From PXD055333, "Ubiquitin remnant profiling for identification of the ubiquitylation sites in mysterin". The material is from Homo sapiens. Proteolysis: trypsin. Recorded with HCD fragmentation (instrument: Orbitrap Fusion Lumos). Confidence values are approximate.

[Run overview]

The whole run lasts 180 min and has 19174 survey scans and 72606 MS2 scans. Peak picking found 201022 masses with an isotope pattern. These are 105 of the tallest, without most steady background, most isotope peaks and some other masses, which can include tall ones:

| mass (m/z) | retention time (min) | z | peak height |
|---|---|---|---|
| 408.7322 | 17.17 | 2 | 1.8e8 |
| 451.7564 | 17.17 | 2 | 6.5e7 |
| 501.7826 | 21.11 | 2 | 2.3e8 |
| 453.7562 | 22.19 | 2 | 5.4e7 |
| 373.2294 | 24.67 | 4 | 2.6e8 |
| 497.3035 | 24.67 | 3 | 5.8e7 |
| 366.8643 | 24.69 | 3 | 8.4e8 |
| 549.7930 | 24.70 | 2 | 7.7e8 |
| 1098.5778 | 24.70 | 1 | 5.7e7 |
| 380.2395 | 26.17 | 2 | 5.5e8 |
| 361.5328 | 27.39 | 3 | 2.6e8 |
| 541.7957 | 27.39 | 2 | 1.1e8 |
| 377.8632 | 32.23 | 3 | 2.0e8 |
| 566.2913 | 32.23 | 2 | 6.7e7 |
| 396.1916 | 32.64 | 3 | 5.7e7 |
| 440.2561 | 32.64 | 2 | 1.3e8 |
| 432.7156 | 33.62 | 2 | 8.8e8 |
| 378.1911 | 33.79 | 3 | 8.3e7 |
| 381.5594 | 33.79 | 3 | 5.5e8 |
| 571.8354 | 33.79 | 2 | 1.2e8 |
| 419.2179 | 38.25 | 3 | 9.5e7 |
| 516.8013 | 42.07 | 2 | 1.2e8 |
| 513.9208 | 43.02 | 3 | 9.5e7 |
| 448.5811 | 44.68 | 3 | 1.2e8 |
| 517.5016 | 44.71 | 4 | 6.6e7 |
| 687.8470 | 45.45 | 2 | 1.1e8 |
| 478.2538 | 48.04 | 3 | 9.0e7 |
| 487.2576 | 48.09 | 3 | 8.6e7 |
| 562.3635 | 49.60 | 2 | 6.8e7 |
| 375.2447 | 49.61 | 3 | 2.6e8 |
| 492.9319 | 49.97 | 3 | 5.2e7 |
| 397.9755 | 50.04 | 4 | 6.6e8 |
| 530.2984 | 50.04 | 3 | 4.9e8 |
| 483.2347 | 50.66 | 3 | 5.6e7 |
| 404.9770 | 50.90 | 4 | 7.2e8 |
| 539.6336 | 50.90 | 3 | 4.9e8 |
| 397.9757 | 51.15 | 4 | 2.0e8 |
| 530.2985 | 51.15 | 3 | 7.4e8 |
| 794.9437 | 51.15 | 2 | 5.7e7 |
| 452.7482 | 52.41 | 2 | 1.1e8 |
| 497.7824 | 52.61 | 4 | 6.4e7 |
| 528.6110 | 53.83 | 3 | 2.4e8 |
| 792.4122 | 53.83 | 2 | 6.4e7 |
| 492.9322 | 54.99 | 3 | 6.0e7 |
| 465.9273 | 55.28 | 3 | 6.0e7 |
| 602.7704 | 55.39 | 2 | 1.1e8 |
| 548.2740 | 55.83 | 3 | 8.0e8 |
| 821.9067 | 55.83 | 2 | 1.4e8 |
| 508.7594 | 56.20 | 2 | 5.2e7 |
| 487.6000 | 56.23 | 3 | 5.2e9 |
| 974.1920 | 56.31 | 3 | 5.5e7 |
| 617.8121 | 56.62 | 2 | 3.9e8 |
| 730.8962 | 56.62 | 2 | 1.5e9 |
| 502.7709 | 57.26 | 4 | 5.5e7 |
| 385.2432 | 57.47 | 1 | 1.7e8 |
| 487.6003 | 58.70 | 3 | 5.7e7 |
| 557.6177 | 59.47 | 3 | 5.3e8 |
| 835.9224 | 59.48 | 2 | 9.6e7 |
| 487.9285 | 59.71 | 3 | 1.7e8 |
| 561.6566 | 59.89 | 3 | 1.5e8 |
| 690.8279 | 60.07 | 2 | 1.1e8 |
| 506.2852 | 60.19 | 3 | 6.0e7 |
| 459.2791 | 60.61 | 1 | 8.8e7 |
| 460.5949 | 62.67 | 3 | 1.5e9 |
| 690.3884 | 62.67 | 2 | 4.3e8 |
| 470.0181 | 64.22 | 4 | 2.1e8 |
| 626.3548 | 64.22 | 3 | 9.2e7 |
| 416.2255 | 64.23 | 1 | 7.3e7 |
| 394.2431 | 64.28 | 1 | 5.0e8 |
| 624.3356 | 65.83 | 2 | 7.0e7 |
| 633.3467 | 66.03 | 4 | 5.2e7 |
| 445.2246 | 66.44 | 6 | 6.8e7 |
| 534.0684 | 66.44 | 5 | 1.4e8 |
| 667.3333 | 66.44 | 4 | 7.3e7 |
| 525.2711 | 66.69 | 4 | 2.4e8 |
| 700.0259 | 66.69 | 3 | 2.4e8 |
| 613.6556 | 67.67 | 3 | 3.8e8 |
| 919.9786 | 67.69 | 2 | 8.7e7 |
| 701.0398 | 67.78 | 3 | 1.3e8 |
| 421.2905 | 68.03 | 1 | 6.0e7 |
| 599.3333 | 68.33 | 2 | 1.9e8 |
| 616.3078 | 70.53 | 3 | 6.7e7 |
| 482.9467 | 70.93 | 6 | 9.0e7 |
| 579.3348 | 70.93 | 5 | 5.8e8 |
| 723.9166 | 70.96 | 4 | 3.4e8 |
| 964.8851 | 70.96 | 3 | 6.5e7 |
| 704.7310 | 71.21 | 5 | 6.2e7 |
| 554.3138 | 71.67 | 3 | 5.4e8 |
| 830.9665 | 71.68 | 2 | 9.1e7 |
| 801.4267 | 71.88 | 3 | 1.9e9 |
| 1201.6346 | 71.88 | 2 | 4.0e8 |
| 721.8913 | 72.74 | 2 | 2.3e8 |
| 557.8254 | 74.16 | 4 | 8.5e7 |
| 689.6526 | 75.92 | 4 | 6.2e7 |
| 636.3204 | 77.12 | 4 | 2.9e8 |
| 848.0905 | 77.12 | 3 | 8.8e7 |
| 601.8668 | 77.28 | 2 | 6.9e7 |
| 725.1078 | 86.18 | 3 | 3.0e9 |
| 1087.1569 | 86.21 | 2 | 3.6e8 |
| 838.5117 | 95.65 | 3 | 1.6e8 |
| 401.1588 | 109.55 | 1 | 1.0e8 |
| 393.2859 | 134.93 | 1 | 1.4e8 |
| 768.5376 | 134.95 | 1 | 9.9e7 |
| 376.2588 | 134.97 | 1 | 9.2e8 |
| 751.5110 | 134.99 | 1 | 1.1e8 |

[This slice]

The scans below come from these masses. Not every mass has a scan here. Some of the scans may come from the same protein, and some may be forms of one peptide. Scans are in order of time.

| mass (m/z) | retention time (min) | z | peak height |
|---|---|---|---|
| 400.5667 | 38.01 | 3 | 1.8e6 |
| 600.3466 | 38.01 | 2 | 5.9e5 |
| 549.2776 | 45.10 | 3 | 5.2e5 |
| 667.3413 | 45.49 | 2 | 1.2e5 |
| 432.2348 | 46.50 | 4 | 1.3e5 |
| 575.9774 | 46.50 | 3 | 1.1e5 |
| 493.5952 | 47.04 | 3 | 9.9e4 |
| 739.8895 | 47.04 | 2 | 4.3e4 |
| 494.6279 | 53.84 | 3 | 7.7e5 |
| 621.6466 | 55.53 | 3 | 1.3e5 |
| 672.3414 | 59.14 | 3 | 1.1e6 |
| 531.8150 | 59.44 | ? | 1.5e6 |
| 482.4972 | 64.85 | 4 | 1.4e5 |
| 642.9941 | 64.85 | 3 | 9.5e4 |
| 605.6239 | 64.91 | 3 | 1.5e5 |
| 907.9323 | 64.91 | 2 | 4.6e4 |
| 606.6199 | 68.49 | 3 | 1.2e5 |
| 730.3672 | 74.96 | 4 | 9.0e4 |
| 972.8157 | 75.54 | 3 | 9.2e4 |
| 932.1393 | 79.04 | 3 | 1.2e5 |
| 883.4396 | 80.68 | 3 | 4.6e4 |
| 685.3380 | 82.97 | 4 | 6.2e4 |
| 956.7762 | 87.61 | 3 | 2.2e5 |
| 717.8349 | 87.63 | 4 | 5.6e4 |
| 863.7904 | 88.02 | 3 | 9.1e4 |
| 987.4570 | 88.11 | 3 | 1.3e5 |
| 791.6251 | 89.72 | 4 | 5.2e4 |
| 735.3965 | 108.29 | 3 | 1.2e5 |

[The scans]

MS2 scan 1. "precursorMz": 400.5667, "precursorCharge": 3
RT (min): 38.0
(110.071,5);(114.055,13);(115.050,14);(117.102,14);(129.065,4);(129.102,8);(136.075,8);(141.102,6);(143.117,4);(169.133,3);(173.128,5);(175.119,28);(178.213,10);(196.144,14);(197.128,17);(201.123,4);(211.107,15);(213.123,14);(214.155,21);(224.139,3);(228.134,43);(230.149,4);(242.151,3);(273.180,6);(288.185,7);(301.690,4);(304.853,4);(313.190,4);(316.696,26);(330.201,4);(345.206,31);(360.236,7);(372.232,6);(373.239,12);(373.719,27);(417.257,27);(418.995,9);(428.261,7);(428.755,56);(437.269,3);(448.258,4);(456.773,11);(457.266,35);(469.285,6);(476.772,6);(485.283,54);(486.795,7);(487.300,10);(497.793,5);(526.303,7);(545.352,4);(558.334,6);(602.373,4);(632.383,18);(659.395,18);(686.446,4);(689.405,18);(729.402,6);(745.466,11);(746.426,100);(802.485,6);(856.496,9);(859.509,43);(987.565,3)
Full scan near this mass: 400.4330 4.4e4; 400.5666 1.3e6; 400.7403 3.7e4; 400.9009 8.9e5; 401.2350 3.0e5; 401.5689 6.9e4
Hits:
1. LQNLEGKK(gg)R (confidence 90%)
Peak identities: y1 (175.12), a2 (214.16), b2-H2O (224.14), b2 (242.15), y3(2+) (273.18), y4(2+) (301.69), y2 (417.26), y3 (545.35), y4 (602.37)

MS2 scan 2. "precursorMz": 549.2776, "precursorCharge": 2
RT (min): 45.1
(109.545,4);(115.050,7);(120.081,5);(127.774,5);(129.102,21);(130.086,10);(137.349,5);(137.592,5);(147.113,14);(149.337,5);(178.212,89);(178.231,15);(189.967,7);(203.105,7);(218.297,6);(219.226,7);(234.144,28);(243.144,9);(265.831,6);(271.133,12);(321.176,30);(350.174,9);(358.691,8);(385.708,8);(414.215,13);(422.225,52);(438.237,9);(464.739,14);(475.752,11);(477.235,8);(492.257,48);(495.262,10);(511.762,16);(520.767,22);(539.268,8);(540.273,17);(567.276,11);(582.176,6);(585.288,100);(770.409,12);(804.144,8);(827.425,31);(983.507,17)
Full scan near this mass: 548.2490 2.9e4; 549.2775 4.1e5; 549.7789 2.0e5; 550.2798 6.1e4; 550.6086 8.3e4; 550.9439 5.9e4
Hits: unknown

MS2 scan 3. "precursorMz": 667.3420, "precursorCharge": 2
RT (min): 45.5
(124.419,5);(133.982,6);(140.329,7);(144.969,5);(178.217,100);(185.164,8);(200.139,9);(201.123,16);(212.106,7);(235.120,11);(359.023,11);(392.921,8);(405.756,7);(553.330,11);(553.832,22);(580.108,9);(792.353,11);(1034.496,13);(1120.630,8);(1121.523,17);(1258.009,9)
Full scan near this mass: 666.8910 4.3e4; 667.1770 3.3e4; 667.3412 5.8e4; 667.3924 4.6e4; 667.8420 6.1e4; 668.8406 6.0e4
Hits:
1. SLVK(gg)WESENK (confidence 80%)
Peak identities: b2 (201.12), y6 (792.35), y7 (1034.50)

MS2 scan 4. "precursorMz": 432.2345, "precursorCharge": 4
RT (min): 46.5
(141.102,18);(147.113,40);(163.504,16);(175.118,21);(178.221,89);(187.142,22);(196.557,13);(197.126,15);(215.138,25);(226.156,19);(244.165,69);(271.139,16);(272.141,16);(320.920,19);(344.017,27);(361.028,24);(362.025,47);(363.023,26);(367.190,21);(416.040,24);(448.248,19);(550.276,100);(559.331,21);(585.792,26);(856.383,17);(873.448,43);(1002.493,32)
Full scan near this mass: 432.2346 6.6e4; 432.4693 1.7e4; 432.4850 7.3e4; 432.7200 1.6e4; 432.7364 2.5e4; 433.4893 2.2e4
Hits:
1. LTK(gg)VAPEGWKEEPK (confidence 99%)
Peak identities: y1 (147.11), a2 (187.14), b2-H2O (197.13), b2 (215.14), y2-H2O (226.16), y2 (244.17), y9(3+) (367.19), y9(2+) (550.28), y10(2+) (585.79), y7 (873.45), y8 (1002.49)

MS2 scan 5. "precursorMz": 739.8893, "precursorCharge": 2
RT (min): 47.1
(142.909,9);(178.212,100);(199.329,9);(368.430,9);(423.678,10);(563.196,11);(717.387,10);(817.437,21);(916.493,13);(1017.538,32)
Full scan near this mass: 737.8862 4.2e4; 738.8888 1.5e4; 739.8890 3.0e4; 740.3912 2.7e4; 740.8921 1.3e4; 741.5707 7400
Hits:
1. GSLGFTVTK(gg)GNQR (confidence 90%)
Peak identities: y6 (817.44), y7 (916.49), y8 (1017.54)

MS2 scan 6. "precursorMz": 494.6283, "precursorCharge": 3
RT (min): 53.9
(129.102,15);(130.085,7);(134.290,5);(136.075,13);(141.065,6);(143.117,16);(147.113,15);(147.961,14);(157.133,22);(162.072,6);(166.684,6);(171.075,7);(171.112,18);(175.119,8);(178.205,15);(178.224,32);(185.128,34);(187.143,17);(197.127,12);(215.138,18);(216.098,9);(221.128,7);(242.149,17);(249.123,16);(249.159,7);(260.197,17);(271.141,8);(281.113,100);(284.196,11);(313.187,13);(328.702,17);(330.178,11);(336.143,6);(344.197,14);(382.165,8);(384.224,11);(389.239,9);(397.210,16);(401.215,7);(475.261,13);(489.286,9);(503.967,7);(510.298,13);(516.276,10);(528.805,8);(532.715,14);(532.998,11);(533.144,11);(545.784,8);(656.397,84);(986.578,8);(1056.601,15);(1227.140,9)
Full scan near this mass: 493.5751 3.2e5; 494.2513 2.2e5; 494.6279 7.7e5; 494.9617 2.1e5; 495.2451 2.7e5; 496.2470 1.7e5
Hits:
1. IAVAAASK(gg)PAVEIK (confidence 99%)
Peak identities: y1-H2O (129.10), y1-NH3 (130.09), y1 (147.11), a2 (157.13), b2 (185.13), internal AVA (242.15), y2 (260.20), b3 (284.20), internal AVAA (313.19), y6(2+) (328.70), y3 (389.24), internal PAVE (397.21), internal ASK(gg) (401.22), y9(2+) (528.81), y6 (656.40), y9 (1056.60)

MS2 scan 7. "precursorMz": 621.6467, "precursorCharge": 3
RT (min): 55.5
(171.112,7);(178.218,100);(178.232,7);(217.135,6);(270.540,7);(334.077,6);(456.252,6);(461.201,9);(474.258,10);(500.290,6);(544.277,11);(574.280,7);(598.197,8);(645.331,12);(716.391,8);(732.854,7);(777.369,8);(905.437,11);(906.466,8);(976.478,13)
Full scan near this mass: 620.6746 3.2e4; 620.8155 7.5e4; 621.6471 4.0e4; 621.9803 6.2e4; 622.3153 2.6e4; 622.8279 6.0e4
Hits:
1. TPFDLAK(gg)AQENSNSVK (confidence 90%)
Peak identities: a2 (171.11), b4 (461.20), internal PFDLA (544.28), b5 (574.28), b6 (645.33), y7 (777.37), y8 (905.44), y9 (976.48)

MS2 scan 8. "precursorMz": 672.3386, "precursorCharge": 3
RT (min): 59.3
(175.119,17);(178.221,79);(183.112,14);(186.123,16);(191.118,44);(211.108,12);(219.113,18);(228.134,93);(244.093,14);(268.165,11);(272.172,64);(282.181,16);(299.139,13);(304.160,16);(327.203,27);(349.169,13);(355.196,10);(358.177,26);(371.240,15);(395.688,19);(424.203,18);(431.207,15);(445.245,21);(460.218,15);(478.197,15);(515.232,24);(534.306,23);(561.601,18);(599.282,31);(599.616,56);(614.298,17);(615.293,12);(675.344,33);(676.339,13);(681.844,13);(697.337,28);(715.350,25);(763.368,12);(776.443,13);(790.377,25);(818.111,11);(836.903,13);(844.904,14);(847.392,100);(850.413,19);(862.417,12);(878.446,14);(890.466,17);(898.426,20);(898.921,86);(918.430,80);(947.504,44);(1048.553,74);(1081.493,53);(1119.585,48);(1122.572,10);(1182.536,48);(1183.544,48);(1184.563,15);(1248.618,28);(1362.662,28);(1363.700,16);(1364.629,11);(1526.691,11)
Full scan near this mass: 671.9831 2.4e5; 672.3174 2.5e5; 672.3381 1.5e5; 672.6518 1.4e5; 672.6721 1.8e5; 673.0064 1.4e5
Hits:
1. INVYYNEATGNK(gg)YVPR (confidence 99%)
Peak identities: y1 (175.12), y3(2+) (186.12), b2-NH3 (211.11), b2 (228.13), y2 (272.17), b3 (327.20), y3 (371.24), internal YNEA (478.20), y4 (534.31), y11(2+) (681.84), y12(2+) (763.37), y5 (776.44), y13(2+) (844.90), y7 (947.50), y8 (1048.55), y9 (1119.59), y10 (1248.62), y11 (1362.66)

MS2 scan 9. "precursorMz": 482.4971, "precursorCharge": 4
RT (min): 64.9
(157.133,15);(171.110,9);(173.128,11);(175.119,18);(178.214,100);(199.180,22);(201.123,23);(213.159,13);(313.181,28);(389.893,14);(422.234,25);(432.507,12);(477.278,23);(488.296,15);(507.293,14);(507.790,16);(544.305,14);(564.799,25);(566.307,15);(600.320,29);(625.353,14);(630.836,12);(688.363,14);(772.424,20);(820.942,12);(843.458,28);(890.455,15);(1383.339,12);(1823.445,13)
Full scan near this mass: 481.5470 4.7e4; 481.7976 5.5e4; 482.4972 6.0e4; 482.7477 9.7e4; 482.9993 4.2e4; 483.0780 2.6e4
Hits:
1. LLGDDDVADGLAFHAK(gg)R (confidence 99%)
Peak identities: y1 (175.12), a2 (199.18), y4(2+) (313.18), y6(2+) (422.23), y3 (488.30), y8(2+) (507.29), y8(2+) iso1 (507.79), y9(2+) (564.80), y10(2+) (600.32), y4 (625.35), y5 (772.42), y6 (843.46)

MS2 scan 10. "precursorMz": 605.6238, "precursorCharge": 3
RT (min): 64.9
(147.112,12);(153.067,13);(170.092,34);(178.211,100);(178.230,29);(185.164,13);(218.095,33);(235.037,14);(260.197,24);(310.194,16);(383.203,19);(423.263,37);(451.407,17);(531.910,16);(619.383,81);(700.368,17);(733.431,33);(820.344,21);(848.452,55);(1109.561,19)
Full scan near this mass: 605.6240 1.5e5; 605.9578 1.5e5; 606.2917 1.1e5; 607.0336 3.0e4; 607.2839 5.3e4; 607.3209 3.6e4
Hits:
1. NMK(gg)SMNFDNPVYLK (confidence 99%)
Peak identities: y1 (147.11), a2 (218.10), y2 (260.20), y5(2+) (310.19), y3 (423.26), y5 (619.38), y6 (733.43), b6 (820.34), y7 (848.45), y9 (1109.56)

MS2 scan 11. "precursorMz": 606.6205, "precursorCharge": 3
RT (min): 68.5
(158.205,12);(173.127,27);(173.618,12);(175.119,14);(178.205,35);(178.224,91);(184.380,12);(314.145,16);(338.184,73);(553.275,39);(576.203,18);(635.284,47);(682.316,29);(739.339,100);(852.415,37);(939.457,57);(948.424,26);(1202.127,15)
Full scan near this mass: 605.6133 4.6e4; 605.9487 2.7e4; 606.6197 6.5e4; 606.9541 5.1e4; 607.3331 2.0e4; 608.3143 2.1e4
Hits:
1. YK(gg)DNPFSLGESFGSR (confidence 99%)
Peak identities: y1 (175.12), y5 (553.28), b4 (635.28), y6 (682.32), y7 (739.34), y8 (852.42), y9 (939.46), b7-H2O (948.42)

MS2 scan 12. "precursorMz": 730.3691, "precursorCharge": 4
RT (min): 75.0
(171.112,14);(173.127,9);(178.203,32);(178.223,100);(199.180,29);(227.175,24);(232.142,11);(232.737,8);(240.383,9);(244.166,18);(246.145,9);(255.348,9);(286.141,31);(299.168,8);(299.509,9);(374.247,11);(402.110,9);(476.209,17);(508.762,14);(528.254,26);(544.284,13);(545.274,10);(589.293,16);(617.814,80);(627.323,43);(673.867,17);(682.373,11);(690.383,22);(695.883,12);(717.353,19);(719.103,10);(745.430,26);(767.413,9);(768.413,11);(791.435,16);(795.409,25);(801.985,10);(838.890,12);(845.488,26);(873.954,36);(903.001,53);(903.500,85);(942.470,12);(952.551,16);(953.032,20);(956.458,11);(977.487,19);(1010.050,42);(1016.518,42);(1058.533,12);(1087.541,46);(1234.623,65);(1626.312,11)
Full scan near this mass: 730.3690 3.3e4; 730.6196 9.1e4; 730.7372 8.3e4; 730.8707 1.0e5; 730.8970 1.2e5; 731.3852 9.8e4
Hits:
1. NRQEVPAFTEPDTTAEVK(gg)TPFDLAK (confidence 90%)
Peak identities: b4 (528.25), b5 (627.32), y6 (690.38), a7 (767.41), y7 (791.44), b7 (795.41), y15(2+) (873.95), b8 (942.47)

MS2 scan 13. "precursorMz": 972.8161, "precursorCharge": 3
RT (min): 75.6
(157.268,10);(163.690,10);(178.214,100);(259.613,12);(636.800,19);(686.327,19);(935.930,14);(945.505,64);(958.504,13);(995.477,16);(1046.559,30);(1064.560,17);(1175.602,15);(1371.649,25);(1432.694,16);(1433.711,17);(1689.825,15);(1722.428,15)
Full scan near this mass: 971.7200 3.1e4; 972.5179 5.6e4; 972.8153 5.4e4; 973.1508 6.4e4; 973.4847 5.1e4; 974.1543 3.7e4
Hits:
1. SSVSHSVLSEMQVIEQETPVSAK(gg)SSR (confidence 60%)
Peak identities: b12(2+) (636.80), b13(2+) (686.33), b17(2+) (935.93), y8 (945.51), b10-H2O (995.48), y9 (1046.56), y10 (1175.60), b13 (1371.65), y12 (1432.69)

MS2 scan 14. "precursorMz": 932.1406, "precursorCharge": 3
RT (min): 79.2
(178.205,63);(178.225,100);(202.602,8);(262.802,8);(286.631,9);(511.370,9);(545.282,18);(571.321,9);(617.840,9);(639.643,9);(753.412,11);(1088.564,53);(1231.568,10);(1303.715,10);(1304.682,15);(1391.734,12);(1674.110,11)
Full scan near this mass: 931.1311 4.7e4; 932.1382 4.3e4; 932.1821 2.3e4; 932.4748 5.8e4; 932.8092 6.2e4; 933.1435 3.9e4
Hits: no confident match

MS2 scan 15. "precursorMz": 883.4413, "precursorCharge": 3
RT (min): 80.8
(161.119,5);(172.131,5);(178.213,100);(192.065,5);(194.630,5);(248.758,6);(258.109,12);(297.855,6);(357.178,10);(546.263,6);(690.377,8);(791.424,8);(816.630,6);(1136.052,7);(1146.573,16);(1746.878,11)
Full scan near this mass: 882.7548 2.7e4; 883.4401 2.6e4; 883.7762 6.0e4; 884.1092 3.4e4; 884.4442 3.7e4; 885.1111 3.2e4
Relative to scan 12, this peptide measures about 270.15 Da lighter. Shared peaks include that scan's y6 and y7. Moved by the same mass: scan 12's b4 to 258.11 (b2 here), b5 to 357.18 (b3 here).
Hits:
1. QEVPAFTEPDTTAEVK(gg)TPFDLAK (confidence 60%)
Peak identities: b2 (258.11), b3 (357.18), y6 (690.38), y7 (791.42), y20(2+) (1146.57), y15 (1746.88)

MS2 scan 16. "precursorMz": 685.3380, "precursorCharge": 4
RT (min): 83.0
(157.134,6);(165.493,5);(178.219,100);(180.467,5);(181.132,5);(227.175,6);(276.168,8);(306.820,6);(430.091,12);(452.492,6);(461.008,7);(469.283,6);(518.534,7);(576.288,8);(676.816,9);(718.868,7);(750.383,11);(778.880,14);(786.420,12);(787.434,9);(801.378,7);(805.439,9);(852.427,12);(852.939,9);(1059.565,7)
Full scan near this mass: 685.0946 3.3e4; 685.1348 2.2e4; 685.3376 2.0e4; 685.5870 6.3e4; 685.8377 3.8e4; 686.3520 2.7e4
Hits:
1. YSDGSIALDIFGPQK(gg)MDPIYHTR (confidence 90%)
Peak identities: y2 (276.17), y4 (576.29), y11(2+) (750.38), y12(2+) (778.88), y6 (786.42), y13(2+) (852.43)

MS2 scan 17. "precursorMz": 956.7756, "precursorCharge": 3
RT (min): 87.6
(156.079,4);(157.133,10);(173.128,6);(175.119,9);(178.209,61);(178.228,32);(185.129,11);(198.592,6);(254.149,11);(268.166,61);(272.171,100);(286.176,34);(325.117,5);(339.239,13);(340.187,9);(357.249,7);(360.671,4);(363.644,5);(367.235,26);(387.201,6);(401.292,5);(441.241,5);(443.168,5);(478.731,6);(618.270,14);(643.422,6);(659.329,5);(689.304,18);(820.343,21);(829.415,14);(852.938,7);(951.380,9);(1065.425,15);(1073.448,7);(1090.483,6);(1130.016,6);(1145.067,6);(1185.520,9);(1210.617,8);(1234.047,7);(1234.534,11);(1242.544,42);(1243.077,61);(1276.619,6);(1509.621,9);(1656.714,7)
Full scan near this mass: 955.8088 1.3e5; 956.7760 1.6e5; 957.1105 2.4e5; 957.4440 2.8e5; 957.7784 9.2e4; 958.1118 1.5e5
Hits:
1. ALTVPELTQQMFDSK(gg)NMMAAC(cam)DPR (confidence 99%)
Peak identities: a2 (157.13), y1 (175.12), b2 (185.13), b3-H2O (268.17), y2 (272.17), b3 (286.18), internal PEL (340.19), b4-H2O (367.24), y3 (387.20), y5 (618.27), y6 (689.30), y7 (820.34), y8 (951.38), y9 (1065.43), y19-NH3(2+) (1185.52), y20-NH3(2+) (1234.05), y20(2+) (1242.54), y12 (1509.62), y13 (1656.71)

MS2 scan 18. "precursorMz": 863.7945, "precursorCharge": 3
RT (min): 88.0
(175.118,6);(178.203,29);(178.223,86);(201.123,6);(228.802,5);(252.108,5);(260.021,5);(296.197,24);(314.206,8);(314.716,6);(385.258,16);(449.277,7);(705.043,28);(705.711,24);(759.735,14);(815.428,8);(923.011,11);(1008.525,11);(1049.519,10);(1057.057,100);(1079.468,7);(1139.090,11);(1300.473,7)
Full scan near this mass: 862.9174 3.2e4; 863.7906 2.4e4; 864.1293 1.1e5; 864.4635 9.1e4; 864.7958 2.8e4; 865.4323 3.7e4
Hits:
1. LSLYPGDTIK(gg)ASMLDITRDPLR (confidence 90%)
Peak identities: y1 (175.12), b2 (201.12), b3-H2O (296.20), b3 (314.21), y3 (385.26), y13(2+) (815.43), y17(2+) (1008.53), y18(2+) (1057.06)

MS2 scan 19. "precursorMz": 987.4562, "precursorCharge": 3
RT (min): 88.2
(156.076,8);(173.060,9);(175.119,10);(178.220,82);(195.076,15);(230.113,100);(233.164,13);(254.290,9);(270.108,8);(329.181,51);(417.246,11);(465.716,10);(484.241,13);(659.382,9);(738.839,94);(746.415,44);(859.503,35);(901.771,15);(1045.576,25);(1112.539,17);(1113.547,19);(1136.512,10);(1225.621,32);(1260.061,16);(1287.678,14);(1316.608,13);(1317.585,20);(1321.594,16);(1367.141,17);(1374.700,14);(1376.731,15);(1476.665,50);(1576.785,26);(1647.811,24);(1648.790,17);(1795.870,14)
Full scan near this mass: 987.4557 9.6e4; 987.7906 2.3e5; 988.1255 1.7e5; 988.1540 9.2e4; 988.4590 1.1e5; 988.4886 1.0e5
Hits:
1. TQVIDDESDYFASDSNQWLSK(gg)LER (confidence 99%)
Peak identities: y1 (175.12), b2 (230.11), b3 (329.18), y3 (417.25), y4 (659.38), y5 (746.42), y6 (859.50), y7 (1045.58), y18-NH3(2+) (1136.51), y20(2+) (1260.06), y9 (1287.68), y21(2+) (1316.61), y10 (1374.70), y12 (1576.79), y13 (1647.81)

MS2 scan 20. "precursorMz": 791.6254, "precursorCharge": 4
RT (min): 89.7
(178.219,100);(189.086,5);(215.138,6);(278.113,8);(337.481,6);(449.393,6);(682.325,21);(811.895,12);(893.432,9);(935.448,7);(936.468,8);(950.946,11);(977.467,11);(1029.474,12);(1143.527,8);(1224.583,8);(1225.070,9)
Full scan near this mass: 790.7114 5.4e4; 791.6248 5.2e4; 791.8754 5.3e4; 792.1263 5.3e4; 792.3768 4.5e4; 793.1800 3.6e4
Hits:
1. TDGTVEIYNLSANYFQEK(gg)FFPGHESR (confidence 60%)
Peak identities: a2 (189.09), y6 (682.33), y12(2+) (811.90), y13(2+) (893.43), y15-NH3(2+) (977.47), y16(2+) (1029.47), y19(2+) (1224.58)

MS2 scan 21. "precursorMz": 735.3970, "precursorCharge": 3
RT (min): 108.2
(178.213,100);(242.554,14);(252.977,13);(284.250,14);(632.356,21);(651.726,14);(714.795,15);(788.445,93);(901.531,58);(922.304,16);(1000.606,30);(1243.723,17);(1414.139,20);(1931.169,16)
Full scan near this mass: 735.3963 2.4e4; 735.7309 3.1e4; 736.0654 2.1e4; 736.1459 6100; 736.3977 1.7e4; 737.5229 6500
Hits:
1. SENFEELLK(gg)VLGVNVMLR (confidence 60%)
Peak identities: y5 (632.36), y7 (788.45), y8 (901.53), y9 (1000.61)

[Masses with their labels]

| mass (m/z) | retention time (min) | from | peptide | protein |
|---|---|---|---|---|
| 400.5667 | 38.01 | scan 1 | LQNLEGKK(gg)R | ARFGAP2 |
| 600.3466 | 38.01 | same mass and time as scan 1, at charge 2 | LQNLEGKK(gg)R | ARFGAP2 |
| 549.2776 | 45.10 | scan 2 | unlabelled | - |
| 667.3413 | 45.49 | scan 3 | SLVK(gg)WESENK (uncertain) | CRABP2, if the peptide is right |
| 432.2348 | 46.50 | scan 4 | LTK(gg)VAPEGWKEEPK | PTPN13 |
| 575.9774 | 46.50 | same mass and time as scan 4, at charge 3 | LTK(gg)VAPEGWKEEPK | PTPN13 |
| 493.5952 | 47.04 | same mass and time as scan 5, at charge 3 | GSLGFTVTK(gg)GNQR | PTPN13 |
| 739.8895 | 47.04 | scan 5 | GSLGFTVTK(gg)GNQR | PTPN13 |
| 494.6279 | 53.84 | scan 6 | IAVAAASK(gg)PAVEIK | CRABP2 |
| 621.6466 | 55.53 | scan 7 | TPFDLAK(gg)AQENSNSVK | TRIP4 |
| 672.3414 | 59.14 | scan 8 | INVYYNEATGNK(gg)YVPR | TUBB2B |
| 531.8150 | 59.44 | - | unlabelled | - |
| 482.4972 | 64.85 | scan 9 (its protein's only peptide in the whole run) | LLGDDDVADGLAFHAK(gg)R | WDR62 (rests on one peptide) |
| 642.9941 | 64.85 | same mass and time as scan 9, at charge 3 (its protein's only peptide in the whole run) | LLGDDDVADGLAFHAK(gg)R | WDR62 (rests on one peptide) |
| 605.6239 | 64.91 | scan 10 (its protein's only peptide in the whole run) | NMK(gg)SMNFDNPVYLK | VLDLR (rests on one peptide) |
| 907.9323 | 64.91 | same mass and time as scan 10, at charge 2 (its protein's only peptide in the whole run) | NMK(gg)SMNFDNPVYLK | VLDLR (rests on one peptide) |
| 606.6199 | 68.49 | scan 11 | YK(gg)DNPFSLGESFGSR | ARFGAP2 |
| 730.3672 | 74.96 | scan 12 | NRQEVPAFTEPDTTAEVK(gg)TPFDLAK | TRIP4 |
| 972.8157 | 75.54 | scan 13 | SSVSHSVLSEMQVIEQETPVSAK(gg)SSR (uncertain) | ARFGAP2, if the peptide is right |
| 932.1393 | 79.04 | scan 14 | unlabelled | - |
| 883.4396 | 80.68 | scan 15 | QEVPAFTEPDTTAEVK(gg)TPFDLAK (uncertain) | TRIP4, if the peptide is right |
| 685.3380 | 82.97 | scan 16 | YSDGSIALDIFGPQK(gg)MDPIYHTR | PTPN13 |
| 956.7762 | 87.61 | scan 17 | ALTVPELTQQMFDSK(gg)NMMAAC(cam)DPR | TUBB2B (or a close relative) |
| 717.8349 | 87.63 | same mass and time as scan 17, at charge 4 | ALTVPELTQQMFDSK(gg)NMMAAC(cam)DPR | TUBB2B (or a close relative) |
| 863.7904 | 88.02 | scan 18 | LSLYPGDTIK(gg)ASMLDITRDPLR | PTPN13 |
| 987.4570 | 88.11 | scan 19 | TQVIDDESDYFASDSNQWLSK(gg)LER | TRIP4 |
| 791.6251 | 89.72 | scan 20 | TDGTVEIYNLSANYFQEK(gg)FFPGHESR (uncertain) | UTP4, if the peptide is right |
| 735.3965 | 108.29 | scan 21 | SENFEELLK(gg)VLGVNVMLR (uncertain) | CRABP2, if the peptide is right |

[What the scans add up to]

- Scans 1 and 11: 2 peptides of ADP-ribosylation factor GTPase-activating protein 2 (ARFGAP2, Q8N6H7). These scans cover residues 292-300 and 358-372 of its 521 residues. Scan 13 may belong here too.
- Scans 4, 5, 16 and 18: 4 peptides of Tyrosine-protein phosphatase non-receptor type 13 (PTPN13, Q12923). These scans cover residues 344-366, 501-522, 632-645 and 1797-1809 of its 2485 residues.
- Scans 7, 12 and 19: 3 peptides of Activating signal cointegrator 1 (TRIP4, Q15650). These scans cover residues 111-144 and 280-303 of its 581 residues. Scan 15 may belong here too.
- Scans 8 and 17: 2 peptides of Tubulin beta-2B chain (TUBB2B, Q9BVA1). These scans cover residues 47-62 and 283-306 of its 445 residues. 1 of the peptides could also come from a close relative.